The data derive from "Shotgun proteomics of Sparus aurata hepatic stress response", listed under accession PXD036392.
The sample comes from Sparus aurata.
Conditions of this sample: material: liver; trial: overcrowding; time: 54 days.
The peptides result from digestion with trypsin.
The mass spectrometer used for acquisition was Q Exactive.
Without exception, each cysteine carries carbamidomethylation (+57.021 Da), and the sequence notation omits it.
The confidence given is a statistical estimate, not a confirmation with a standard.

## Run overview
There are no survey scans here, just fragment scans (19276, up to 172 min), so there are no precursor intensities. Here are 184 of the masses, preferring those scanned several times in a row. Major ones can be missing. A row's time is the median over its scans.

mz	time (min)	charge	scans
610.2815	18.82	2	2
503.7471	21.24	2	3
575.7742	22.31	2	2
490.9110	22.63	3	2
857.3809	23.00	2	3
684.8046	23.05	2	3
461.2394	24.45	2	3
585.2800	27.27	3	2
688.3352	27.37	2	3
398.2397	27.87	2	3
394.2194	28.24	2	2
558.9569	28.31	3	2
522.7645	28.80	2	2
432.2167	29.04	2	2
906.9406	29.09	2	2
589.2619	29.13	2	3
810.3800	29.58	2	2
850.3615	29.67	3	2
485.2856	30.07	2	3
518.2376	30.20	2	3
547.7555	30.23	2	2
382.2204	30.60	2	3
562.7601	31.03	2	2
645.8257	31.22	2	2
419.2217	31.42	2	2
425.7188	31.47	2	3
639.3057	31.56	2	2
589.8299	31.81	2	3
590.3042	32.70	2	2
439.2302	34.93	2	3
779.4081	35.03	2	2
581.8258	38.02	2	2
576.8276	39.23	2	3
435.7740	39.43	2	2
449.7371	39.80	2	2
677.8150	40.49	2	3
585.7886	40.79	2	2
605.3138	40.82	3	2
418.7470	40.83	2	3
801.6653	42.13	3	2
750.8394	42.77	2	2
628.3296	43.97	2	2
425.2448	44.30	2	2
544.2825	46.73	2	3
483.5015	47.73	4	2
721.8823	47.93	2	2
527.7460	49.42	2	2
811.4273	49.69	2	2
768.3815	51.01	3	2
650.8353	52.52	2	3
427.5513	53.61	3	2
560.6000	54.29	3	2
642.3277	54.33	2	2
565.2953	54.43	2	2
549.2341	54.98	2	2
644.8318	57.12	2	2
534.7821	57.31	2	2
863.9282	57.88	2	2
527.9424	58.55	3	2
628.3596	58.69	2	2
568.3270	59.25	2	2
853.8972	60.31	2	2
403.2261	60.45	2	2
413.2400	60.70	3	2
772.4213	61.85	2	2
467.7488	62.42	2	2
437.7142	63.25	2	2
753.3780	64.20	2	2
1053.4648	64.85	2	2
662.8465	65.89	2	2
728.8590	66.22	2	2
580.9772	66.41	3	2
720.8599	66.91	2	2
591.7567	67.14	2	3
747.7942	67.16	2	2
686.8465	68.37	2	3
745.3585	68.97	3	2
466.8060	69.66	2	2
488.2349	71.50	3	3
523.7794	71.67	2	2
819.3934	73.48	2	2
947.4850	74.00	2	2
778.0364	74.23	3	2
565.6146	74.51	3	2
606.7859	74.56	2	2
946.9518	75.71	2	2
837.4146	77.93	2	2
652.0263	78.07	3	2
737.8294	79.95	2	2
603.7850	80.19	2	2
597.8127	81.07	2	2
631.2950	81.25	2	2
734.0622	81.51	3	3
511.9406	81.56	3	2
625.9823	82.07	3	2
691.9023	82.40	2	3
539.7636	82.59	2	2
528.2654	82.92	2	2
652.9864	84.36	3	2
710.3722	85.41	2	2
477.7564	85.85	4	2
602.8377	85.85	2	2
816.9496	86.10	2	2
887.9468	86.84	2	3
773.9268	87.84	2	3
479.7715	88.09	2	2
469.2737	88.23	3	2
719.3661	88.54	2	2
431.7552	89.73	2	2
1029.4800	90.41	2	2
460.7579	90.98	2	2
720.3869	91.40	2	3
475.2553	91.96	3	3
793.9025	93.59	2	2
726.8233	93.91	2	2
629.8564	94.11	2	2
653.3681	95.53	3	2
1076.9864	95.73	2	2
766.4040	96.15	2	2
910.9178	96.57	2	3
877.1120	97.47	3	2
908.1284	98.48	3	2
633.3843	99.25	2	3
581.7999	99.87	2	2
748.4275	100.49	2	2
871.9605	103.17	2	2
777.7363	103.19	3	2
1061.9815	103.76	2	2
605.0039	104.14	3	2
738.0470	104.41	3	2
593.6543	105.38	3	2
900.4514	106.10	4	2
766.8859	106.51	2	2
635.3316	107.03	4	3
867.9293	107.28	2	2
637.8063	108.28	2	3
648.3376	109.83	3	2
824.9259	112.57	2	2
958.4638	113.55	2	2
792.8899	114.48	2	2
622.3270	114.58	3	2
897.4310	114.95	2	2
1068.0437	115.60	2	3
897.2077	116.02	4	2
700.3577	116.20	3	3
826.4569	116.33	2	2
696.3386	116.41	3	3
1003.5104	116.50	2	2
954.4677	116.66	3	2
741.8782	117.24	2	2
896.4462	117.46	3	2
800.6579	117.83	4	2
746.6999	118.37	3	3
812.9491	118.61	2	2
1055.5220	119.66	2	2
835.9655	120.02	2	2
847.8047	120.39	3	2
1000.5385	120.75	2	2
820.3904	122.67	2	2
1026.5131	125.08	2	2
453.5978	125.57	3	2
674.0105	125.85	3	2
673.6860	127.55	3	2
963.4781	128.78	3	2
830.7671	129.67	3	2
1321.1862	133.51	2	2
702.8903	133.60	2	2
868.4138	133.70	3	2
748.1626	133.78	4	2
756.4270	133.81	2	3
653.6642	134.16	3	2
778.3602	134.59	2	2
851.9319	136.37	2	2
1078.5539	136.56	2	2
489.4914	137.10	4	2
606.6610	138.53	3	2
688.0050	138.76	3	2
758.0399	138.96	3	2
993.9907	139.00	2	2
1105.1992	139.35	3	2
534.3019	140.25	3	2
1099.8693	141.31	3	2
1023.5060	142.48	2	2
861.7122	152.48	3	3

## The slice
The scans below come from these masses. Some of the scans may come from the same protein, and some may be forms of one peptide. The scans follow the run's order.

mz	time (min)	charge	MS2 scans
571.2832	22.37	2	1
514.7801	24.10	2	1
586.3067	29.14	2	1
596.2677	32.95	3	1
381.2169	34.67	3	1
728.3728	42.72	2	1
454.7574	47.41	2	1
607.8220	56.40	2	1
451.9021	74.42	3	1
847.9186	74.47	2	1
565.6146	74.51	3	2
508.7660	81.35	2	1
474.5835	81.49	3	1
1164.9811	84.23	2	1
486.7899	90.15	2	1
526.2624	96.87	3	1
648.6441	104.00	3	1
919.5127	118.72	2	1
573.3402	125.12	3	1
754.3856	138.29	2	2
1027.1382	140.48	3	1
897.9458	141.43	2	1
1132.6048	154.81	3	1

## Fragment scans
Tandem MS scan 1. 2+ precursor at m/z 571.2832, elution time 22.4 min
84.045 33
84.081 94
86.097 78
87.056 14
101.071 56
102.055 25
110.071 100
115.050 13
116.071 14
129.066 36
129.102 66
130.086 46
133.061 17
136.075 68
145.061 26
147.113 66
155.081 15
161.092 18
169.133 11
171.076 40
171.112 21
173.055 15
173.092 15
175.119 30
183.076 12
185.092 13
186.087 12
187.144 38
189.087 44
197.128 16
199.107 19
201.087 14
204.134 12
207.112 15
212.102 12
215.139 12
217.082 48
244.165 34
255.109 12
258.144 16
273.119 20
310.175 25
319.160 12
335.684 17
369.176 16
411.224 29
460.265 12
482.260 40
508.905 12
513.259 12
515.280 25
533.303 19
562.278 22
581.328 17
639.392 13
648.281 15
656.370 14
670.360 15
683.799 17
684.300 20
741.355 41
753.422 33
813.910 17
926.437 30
What each peak is: no ion series assigned
Leading candidate: unidentified

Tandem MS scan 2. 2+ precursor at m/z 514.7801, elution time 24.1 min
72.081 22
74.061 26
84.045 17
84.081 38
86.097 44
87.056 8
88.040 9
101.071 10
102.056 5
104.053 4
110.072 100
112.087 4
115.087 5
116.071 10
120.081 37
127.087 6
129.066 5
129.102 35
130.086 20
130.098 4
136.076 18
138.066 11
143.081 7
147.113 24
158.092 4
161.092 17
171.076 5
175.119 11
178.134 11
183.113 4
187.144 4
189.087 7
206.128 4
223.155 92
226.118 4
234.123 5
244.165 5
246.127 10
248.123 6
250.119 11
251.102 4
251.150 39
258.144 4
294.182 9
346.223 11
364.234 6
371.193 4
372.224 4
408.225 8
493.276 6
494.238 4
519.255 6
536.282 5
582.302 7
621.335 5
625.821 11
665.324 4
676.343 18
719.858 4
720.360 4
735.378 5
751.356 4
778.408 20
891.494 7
What each peak is: y1 147.113; y2 294.182; y3 408.225; y4 536.282; y5 665.324; y6 778.408; y7 891.494; b2 251.150; b3 364.234; b4 493.276; b5 621.335; b6 735.378; y1-H2O 129.102; y1-NH3 130.086; y4-NH3 519.255; b3-H2O 346.223; a2 223.155; int. IEQ 371.193; immonium E-H2O 84.045; immonium K-NH3 84.081; immonium L/I 86.097; immonium N 87.056; immonium Q 101.071; immonium E 102.056; immonium H 110.072; immonium F 120.081
Leading candidate: HIIEQNFK
ID confidence: firm
Alternative assignments: none found
From: Alpha-2-macroglobulin domain-containing protein (LOC115568597, A0A671V1M2)

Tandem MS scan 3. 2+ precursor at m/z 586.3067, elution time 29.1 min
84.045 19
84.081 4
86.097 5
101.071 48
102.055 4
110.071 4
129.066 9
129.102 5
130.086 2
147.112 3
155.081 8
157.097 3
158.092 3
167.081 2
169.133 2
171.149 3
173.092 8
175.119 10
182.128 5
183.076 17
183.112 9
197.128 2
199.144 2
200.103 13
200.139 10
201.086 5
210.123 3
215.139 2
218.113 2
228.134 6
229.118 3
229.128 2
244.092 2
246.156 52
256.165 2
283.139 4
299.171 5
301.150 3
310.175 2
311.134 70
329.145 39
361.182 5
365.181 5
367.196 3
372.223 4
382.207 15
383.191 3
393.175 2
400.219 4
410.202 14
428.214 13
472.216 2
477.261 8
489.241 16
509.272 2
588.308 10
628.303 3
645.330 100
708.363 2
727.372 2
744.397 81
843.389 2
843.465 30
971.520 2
What each peak is: y1 175.119; y2 246.156; y3 361.182; y4 489.241; y5 588.308; y6 645.330; y7 744.397; y8 843.465; y9 971.520; b2 201.086; b3 329.145; b4 428.214; y1-NH3 158.092; y2-NH3 229.128; y4-NH3 472.216; y6-NH3 628.303; y7-NH3 727.372; y9-H2O^2 477.261; b2-H2O 183.076; b3-H2O 311.134; b4-H2O 410.202; b5-H2O 509.272; a1 102.055; a2 173.092; a3 301.150; a4 400.219; int. VG-CO 129.102; int. VG 157.097; int. VV-CO 171.149; int. VV 199.144; int. AQ 200.103; int. QV-CO 200.139; int. QV 228.134; int. QD 244.092; int. VVG 256.165; int. AQV 299.171; immonium E-H2O 84.045; immonium Q 101.071
Leading candidate: EAQVVGVQDAR
ID confidence: firm
Alternative assignments: none found
From: Medium-chain acyl-CoA ligase ACSF2, mitochondrial (ACSF2, A0A671YHJ5)

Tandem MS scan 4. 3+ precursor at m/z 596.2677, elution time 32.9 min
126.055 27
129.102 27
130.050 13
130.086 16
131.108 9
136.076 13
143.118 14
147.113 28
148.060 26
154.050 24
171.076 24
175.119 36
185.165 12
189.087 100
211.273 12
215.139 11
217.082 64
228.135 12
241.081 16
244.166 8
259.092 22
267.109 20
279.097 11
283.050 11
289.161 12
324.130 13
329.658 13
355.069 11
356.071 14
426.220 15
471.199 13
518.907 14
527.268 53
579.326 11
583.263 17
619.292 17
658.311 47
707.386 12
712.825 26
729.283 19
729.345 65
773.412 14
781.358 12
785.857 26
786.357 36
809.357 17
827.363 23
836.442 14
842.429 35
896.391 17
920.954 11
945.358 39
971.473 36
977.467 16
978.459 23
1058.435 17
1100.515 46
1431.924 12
What each peak is: y1 175.119; y2 289.161; y3 426.220; y4 527.268; y5 658.311; y5^2 329.658; y6 729.345; y7 842.429; y8 971.473; y9 1100.515; y10^2 619.292; y13^2 785.857; b2 217.082; b8 945.358; b9 1058.435; a2 189.087; int. EE-H2O 241.081; int. EE 259.092; int. EH 267.109; int. GEH 324.130; int. FGEH 471.199; y13^2 isotope 786.357
Leading candidate: SEFGEHEEIAMTHNR
ID confidence: firm
Alternative assignments: none found
From: Methylmalonyl-CoA mutase, mitochondrial (MMUT, A0A671UGK9)

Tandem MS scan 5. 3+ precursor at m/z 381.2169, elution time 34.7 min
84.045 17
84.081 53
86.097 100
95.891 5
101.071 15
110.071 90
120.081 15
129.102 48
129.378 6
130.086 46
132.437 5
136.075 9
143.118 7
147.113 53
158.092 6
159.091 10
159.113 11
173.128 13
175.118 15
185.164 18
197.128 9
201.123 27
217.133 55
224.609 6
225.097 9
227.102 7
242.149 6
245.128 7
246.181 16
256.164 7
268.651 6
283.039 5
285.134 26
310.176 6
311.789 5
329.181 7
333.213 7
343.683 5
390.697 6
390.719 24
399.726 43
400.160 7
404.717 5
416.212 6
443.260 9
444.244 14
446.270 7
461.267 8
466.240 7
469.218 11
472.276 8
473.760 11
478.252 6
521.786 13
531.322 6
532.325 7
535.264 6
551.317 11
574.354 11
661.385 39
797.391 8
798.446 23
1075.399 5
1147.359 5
What each peak is: y1 147.113; y2 246.181; y3 333.213; y4 461.267; y5 574.354; y6 661.385; y7 798.446; y7^2 399.726; y9^2 521.786; b2 197.128; y1-H2O 129.102; y1-NH3 130.086; y4-H2O 443.260; y4-NH3 444.244; y7-H2O^2 390.719; int. SL-CO 173.128; int. SL 201.123; int. PF-CO 217.133; int. HS 225.097; int. LQ 242.149; int. PF 245.128; int. FH 285.134; int. SLQ 329.181; int. SLQS 416.212; int. HSLQ 466.240; int. PFHS 469.218; immonium Q-NH3 84.045; immonium K-NH3 84.081; immonium L/I 86.097; immonium Q 101.071; immonium H 110.071; immonium F 120.081
Leading candidate: VPFHSLQSVK
ID confidence: firm
Alternative assignments: none found
From: Carboxypeptidase A1 (CPA1, A0A671V097)

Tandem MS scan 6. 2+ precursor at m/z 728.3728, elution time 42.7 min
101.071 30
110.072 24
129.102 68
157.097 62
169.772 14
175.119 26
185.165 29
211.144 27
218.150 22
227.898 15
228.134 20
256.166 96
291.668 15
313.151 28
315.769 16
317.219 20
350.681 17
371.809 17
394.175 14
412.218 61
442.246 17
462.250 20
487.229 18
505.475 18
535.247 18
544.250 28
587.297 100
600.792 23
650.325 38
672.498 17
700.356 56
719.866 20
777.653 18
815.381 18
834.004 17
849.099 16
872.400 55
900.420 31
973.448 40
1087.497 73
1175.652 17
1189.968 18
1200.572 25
What each peak is: y1 175.119; y4 462.250; y6 700.356; y7 815.381; y8 872.400; y9 973.448; y9^2 487.229; y10 1087.497; y10^2 544.250; y11 1200.572; y11^2 600.792; y12^2 650.325; b2 157.097; b3 256.166; y10-H2O^2 535.247; a2 129.102; p-NH3^2 719.866; int. IN 228.134; immonium H 110.072
Leading candidate: GVVINTGDHTVMGR
ID confidence: firm
Alternative assignments: none found
From: Sodium/potassium-transporting ATPase subunit alpha (ATP1A1, A0A671YXN3)

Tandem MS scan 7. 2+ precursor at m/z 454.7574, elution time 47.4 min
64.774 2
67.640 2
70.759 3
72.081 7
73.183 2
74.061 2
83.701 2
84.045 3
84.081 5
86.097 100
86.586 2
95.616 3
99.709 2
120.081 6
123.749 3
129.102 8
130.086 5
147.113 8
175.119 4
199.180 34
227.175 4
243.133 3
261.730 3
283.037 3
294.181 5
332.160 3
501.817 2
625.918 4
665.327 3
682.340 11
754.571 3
What each peak is: y1 147.113; y2 294.181; y6 682.340; b2 227.175; y1-H2O 129.102; y1-NH3 130.086; y6-NH3 665.327; a2 199.180; immonium T 74.061; immonium E-H2O 84.045; immonium K-NH3 84.081; immonium L/I 86.097; immonium F 120.081
Leading candidate: LLTGETFK
ID confidence: fair
Alternative assignments: none found
From: Glutathione peroxidase 1-like (GPX1, A0ACD6B6X8), if the peptide is right

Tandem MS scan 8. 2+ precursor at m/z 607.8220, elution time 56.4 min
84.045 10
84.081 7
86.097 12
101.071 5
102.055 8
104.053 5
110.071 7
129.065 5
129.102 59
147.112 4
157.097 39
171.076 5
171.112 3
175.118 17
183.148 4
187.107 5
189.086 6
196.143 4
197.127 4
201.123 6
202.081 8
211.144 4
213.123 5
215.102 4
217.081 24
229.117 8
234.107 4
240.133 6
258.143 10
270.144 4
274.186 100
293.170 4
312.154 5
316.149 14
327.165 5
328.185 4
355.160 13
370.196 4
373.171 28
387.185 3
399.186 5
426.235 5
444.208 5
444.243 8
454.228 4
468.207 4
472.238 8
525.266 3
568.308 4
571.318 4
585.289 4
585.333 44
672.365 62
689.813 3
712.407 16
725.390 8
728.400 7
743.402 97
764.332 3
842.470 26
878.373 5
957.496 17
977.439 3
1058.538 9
What each peak is: y1 175.118; y2 274.186; y5 585.333; y6 672.365; y7 743.402; y8 842.470; y9 957.496; y10 1058.538; b2 157.097; b3 258.143; b4 373.171; b5 472.238; y5-NH3 568.308; y7-H2O 725.390; b3-H2O 240.133; b4-H2O 355.160; b5-H2O 454.228; b6-H2O 525.266; a2 129.102; a5 444.243; int. VA 171.112; int. DV-CO 187.107; int. TD-CO 189.086; int. PV 197.127; int. VT 201.123; int. DV 215.102; int. TD 217.081; int. PVD 312.154; int. VTD 316.149; int. TDVA 387.185; int. SPVD 399.186
Leading candidate: GVTDVASPVDVR
ID confidence: firm
Alternative assignments: none found
From: Carboxypeptidase A1 (CPA1, A0A671V097)
Probable co-eluting peptide: REYWENVMPASGRPK (3+, m/z 607.30): y1 147.112; y7 712.407; b5 764.332; b6 878.373; b7 977.439

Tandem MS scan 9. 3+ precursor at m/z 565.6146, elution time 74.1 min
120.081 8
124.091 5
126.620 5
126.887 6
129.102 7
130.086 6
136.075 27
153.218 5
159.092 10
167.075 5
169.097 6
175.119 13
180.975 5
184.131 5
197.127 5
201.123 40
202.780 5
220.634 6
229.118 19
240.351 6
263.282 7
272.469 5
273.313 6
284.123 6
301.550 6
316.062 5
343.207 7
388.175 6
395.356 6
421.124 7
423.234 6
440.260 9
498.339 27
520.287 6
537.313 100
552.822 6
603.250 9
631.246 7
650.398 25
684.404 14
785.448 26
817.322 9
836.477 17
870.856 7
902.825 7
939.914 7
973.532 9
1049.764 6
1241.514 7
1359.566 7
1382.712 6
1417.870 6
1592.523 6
What each peak is: y1 175.119; y3 343.207; y4 440.260; y4^2 220.634; y5 537.313; y6 650.398; y7 836.477; y8 973.532; b2 229.118; y4-NH3 423.234; y5-NH3 520.287; a2 201.123; int. PA 169.097; immonium Y 136.075; immonium W 159.092
Leading candidate: VETNYDHWLPPPAR
ID confidence: firm
Alternative assignments: none found
From: N-acylethanolamine-hydrolyzing acid amidase (LOC115582598, A0A671X4U9)

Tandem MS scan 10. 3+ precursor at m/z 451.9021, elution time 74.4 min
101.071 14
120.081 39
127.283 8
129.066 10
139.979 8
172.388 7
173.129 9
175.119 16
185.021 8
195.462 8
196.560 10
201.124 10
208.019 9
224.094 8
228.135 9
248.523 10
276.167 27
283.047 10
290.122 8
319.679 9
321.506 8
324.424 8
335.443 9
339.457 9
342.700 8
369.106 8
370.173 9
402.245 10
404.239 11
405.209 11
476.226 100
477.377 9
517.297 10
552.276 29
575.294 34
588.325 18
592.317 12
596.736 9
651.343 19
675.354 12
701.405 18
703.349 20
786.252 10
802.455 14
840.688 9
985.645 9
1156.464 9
What each peak is: y1 175.119; y2 276.167; y3 405.209; y4 552.276; y5 651.343; b4 476.226; b5 575.294; b6 703.349; a6 675.354; int. VQ 228.135; immonium Q 101.071; immonium F 120.081
Leading candidate: RGFDVQVFETR
ID confidence: firm
Alternative assignments: none found
From: Kynurenine 3-monooxygenase (KMO, A0A671TRG2)

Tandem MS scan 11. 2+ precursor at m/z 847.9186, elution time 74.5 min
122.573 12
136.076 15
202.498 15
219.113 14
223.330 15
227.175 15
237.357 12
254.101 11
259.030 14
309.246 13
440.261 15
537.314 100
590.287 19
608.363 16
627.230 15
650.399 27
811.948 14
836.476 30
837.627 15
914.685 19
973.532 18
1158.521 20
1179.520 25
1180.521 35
Same neutral mass as scan 9, at another charge and at about the same time. Recurring here: that scan's y4, y5, y6, y7 and y8.
What each peak is: y4 440.261; y5 537.314; y6 650.399; y7 836.476; y8 973.532; b9 1158.521; immonium Y 136.076
Leading candidate: VETNYDHWLPPPAR
ID confidence: good
Alternative assignments: none found
From: N-acylethanolamine-hydrolyzing acid amidase (LOC115582598, A0A671X4U9)

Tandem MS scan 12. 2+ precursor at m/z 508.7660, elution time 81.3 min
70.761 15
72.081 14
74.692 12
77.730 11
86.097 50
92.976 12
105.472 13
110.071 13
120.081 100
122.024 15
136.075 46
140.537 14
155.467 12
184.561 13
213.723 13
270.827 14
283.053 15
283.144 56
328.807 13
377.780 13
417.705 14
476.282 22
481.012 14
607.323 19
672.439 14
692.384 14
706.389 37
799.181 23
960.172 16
What each peak is: y4 476.282; y5 607.323; y6 706.389; a2 283.144; immonium V 72.081; immonium L/I 86.097; immonium F 120.081; immonium Y 136.075
Leading candidate: FYVMTSLR
ID confidence: good
Alternative assignments: none found
From: Solute carrier family 25 member 1 (SLC25A1, A0A671TWE9)

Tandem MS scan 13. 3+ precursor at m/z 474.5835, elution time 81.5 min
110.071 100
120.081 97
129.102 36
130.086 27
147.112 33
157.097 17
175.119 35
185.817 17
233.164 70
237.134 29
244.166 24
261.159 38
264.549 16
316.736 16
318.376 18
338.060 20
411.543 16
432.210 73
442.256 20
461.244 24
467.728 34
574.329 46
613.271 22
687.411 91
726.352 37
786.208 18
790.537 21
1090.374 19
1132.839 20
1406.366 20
What each peak is: y1 147.112; y2 244.166; b2 237.134; b5 613.271; b6 726.352; b7^2 432.210; b8^2 467.728; y1-H2O 129.102; y1-NH3 130.086; int. FL-CO 233.164; int. FL 261.159; immonium H 110.071; immonium F 120.081
Leading candidate: HVDNFLHAIMPK
ID confidence: firm
Alternative assignments: none found
From: Kynurenine 3-monooxygenase (KMO, A0A671TRG2)

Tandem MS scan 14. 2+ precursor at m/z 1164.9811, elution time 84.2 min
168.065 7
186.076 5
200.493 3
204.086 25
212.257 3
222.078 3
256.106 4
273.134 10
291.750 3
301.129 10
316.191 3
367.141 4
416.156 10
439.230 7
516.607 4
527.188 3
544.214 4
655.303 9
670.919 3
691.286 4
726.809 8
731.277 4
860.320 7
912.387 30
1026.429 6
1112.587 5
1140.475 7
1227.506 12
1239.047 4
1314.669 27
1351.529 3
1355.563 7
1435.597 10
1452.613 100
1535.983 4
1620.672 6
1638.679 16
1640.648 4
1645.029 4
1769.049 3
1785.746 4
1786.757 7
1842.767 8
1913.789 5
What each peak is: y3 439.230; y5 655.303; y7 912.387; y8 1026.429; y9 1140.475; y10 1227.506; y12 1355.563; y13 1452.613; y13^2 726.809; y15 1638.679; y16 1785.746; y17 1842.767; y18 1913.789; b2 301.129; b3 416.156; b5 544.214; b6 691.286; y13-NH3 1435.597; y15-H2O 1620.672; b5-NH3 527.188; b7-NH3 731.277; b8-NH3 860.320; a2 273.134; y16 isotope 1786.757
Leading candidate: NWDAGFGEPGASNNPCSETYR
ID confidence: firm
Alternative assignments: none found
From: Carboxypeptidase A1 (CPA1, A0A671V097)

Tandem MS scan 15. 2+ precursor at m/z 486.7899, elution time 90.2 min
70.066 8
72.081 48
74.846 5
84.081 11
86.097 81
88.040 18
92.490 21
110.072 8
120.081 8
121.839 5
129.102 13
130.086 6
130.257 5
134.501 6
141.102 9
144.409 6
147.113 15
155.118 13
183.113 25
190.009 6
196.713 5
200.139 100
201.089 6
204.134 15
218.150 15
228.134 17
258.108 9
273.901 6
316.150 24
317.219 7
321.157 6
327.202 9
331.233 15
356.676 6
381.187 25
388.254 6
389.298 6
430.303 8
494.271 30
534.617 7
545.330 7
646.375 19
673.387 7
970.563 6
What each peak is: y1 147.113; y2 218.150; y3 331.233; y4 430.303; y5 545.330; y6 646.375; b2 228.134; b3 327.202; y1-H2O 129.102; y1-NH3 130.086; a2 200.139; int. VTD 316.150; immonium V 72.081; immonium K-NH3 84.081; immonium L/I 86.097; immonium D 88.040
Leading candidate: NLVTDVLAK
ID confidence: firm
Alternative assignments: none found
From: Receptor expression-enhancing protein (REEP5, A0A671Y8D2)
Probable co-eluting peptide: HGSVIM(ox)AAVGEAIGK (3+, m/z 485.93): y2 204.134; y3 317.219; b4 381.187; y4 388.254; b5 494.271; y7 673.387

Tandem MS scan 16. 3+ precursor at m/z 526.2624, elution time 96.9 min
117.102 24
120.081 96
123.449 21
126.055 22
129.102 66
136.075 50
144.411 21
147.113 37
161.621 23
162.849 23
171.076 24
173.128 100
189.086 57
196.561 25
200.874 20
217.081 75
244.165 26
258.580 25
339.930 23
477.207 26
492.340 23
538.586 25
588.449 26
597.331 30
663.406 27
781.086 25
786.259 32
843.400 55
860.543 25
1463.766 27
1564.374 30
What each peak is: y1 147.113; y5 597.331; y7 843.400; b2 217.081; y1-H2O 129.102; a2 189.086; immonium F 120.081
Leading candidate: SETVGFIMDHLEAK
ID confidence: good
Alternative assignments: none found
From: Medium-chain acyl-CoA ligase ACSF2, mitochondrial (ACSF2, A0A671YHJ5)

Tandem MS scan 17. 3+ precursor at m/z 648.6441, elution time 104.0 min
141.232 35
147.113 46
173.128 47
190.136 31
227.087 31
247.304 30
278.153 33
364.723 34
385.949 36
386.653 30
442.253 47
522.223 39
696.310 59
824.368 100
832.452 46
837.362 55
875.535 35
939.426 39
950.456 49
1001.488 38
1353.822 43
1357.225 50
What each peak is: y1 147.113; y2 278.153; y4 522.223; y7 837.362; y8 950.456; b7 696.310; b9 824.368
Leading candidate: VHGDVGMAGVAIDTVEDMK
ID confidence: good
Alternative assignments: none found
From: Methylmalonyl-CoA mutase, mitochondrial (MMUT, A0A671UGK9)

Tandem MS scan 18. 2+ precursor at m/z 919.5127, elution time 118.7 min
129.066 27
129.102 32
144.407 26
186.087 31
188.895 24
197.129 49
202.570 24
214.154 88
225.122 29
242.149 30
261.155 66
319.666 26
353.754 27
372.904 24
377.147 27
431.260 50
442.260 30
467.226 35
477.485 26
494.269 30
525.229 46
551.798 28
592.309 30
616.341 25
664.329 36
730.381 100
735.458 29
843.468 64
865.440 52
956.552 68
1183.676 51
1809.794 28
What each peak is: y2 261.155; y4 431.260; y6 616.341; y7 730.381; y8 843.468; y9 956.552; y11 1183.676; b2 242.149; y1-H2O 129.102; b2-NH3 225.122; b5-H2O 467.226; b6-NH3 525.229; b9-NH3 865.440; a2 214.154; int. GA 129.066; int. NA 186.087
Leading candidate: QIGADGLNLLINNAAVNK
ID confidence: good
Alternative assignments: none found
From: Zgc:158868 (zgc:158868, A0A671Y4L5)

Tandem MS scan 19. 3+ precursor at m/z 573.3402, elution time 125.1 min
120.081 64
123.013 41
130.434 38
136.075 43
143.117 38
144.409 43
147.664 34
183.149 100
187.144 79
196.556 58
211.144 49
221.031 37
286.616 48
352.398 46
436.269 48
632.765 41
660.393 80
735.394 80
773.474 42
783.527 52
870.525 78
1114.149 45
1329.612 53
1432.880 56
What each peak is: y6 660.393; y7 773.474; y8 870.525; y13 1432.880; b6 735.394
Leading candidate: WVHQALIPIVTALEK
ID confidence: good
Alternative assignments: none found
From: N-acylethanolamine-hydrolyzing acid amidase (LOC115582598, A0A671X4U9)

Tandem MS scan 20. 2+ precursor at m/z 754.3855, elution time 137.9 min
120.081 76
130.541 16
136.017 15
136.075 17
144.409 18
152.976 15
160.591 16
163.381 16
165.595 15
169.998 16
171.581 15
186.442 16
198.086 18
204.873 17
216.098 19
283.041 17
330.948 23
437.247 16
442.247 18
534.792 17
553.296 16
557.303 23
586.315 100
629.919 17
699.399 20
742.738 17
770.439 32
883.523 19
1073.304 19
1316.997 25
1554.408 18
What each peak is: y5 586.315; y6 699.399; y7 770.439; y8 883.523; b2 216.098; b2-H2O 198.086; immonium F 120.081
Leading candidate: NTFMMIALPNLDK
ID confidence: good
Alternative assignments: none found
From: Kynurenine 3-monooxygenase (KMO, A0A671TRG2)

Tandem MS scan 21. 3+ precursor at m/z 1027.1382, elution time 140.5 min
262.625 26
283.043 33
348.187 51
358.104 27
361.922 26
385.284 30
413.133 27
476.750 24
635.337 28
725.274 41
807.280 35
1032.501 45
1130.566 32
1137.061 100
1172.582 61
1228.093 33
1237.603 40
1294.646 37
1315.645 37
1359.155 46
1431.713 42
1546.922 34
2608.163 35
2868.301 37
What each peak is: y3 348.187; y6 635.337; y12 1294.646; y13 1431.713; y21^2 1137.061; y22^2 1172.582; b8 807.280; y23-H2O^2 1228.093
Leading candidate: TDM(ox)GGEEAPLTTQDSVHGMLNLMSSLSNK
ID confidence: tentative
Alternative assignments: none found
From: Zgc:158868 (zgc:158868, A0A671Y4L5), if the peptide is right

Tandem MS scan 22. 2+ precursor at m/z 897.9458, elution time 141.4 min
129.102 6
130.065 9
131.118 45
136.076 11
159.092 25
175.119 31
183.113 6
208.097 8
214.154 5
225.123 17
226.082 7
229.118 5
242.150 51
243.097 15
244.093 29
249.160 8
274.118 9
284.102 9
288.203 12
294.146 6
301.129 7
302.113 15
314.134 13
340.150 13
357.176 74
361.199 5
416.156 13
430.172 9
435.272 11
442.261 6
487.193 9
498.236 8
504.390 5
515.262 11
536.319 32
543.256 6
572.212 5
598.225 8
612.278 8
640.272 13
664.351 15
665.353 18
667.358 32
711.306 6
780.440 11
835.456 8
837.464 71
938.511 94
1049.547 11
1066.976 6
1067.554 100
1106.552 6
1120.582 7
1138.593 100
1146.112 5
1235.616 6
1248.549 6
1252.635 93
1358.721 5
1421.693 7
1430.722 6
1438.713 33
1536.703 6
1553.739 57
What each peak is: y1 175.119; y2 288.203; y3 435.272; y4 536.319; y5 667.358; y6 780.440; y7 837.464; y8 938.511; y9 1067.554; y10 1138.593; y11 1252.635; y12 1438.713; y13 1553.739; b2 242.150; b3 357.176; b4 543.256; y9-H2O 1049.547; y10-H2O 1120.582; y11-NH3 1235.616; y12-NH3 1421.693; y13-NH3 1536.703; b2-NH3 225.123; b3-NH3 340.150; b5-NH3 640.272; b6-NH3 711.306; a2 214.154; a4 515.262; int. QD 244.093; int. DW-CO 274.118; int. WN 301.129; int. DW 302.113; int. DWN 416.156; int. QDW 430.172; int. DWNA 487.193; immonium W 159.092
Leading candidate: LQDWNAETGLMTFIR
ID confidence: firm
Alternative assignments: none found
From: Kynurenine 3-monooxygenase (KMO, A0A671TRG2)

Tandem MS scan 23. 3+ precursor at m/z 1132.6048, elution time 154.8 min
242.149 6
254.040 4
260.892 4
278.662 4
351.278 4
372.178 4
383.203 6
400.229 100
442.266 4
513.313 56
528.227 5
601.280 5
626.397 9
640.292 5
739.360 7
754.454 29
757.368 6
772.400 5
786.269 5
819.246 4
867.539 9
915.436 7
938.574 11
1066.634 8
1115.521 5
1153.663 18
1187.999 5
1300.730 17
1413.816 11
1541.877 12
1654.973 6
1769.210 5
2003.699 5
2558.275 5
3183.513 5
What each peak is: y3 400.229; y4 513.313; y5 626.397; y6 754.454; y7 867.539; y8 938.574; y9 1066.634; y10 1153.663; y11 1300.730; y12 1413.816; y13 1541.877; y14 1654.973; b3 372.178; b5 601.280; b7 757.368; b9 915.436; b11 1115.521; y3-NH3 383.203; b6-H2O 640.292; b7-H2O 739.360; int. LQ 242.149
Leading candidate: ELETQGVSAAEAGDLQAALQLFSQAIQILPQR
ID confidence: good
Alternative assignments: none found
From: Tetratricopeptide repeat protein 36 (TTC36, A0A671XVP9)

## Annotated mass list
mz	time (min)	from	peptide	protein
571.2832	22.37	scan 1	unknown	-
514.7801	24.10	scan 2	HIIEQNFK	Alpha-2-macroglobulin domain-containing protein (A0A671V1M2)
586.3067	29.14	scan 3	EAQVVGVQDAR	ACSF2
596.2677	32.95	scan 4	SEFGEHEEIAMTHNR	MMUT
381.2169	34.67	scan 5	VPFHSLQSVK	CPA1
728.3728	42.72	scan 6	GVVINTGDHTVMGR	ATP1A1
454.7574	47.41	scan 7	LLTGETFK (uncertain)	GPX1, if the peptide is right
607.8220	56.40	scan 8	GVTDVASPVDVR	CPA1
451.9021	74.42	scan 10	RGFDVQVFETR	KMO
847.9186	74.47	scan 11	VETNYDHWLPPPAR	N-acylethanolamine-hydrolyzing acid amidase (A0A671X4U9)
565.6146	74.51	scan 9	VETNYDHWLPPPAR	N-acylethanolamine-hydrolyzing acid amidase (A0A671X4U9)
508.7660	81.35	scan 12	FYVMTSLR	SLC25A1
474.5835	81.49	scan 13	HVDNFLHAIMPK	KMO
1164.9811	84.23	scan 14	NWDAGFGEPGASNNPCSETYR	CPA1
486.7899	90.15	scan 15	NLVTDVLAK	REEP5
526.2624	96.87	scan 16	SETVGFIMDHLEAK	ACSF2
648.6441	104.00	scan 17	VHGDVGMAGVAIDTVEDMK	MMUT
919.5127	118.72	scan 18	QIGADGLNLLINNAAVNK	Zgc:158868 (A0A671Y4L5)
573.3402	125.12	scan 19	WVHQALIPIVTALEK	N-acylethanolamine-hydrolyzing acid amidase (A0A671X4U9)
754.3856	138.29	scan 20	NTFMMIALPNLDK	KMO
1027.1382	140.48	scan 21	TDM(ox)GGEEAPLTTQDSVHGMLNLMSSLSNK (uncertain)	Zgc:158868 (A0A671Y4L5), if the peptide is right
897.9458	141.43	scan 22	LQDWNAETGLMTFIR	KMO
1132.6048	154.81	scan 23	ELETQGVSAAEAGDLQAALQLFSQAIQILPQR	TTC36

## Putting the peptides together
- Scans 3 and 16: 2 peptides of Medium-chain acyl-CoA ligase ACSF2, mitochondrial (ACSF2, A0A671YHJ5). These scans cover residues 424-437 and 531-541 of its 613 residues.
- Scans 4 and 17: 2 peptides of Methylmalonyl-CoA mutase, mitochondrial (MMUT, A0A671UGK9). These scans cover residues 157-175 and 593-607 of its 754 residues.
- Scans 5, 8 and 14: 3 peptides of Carboxypeptidase A1 (CPA1, A0A671V097). These scans cover residues 67-88 and 269-289 of its 432 residues.
- Scans 9, 11 and 19: 2 peptides of N-acylethanolamine-hydrolyzing acid amidase (LOC115582598, A0A671X4U9). These scans cover residues 64-78 and 275-288 of its 352 residues.
- Scans 10, 13, 20 and 22: 4 peptides of Kynurenine 3-monooxygenase (KMO, A0A671TRG2). These scans cover residues 33-43, 139-153, 222-234 and 384-395 of its 471 residues.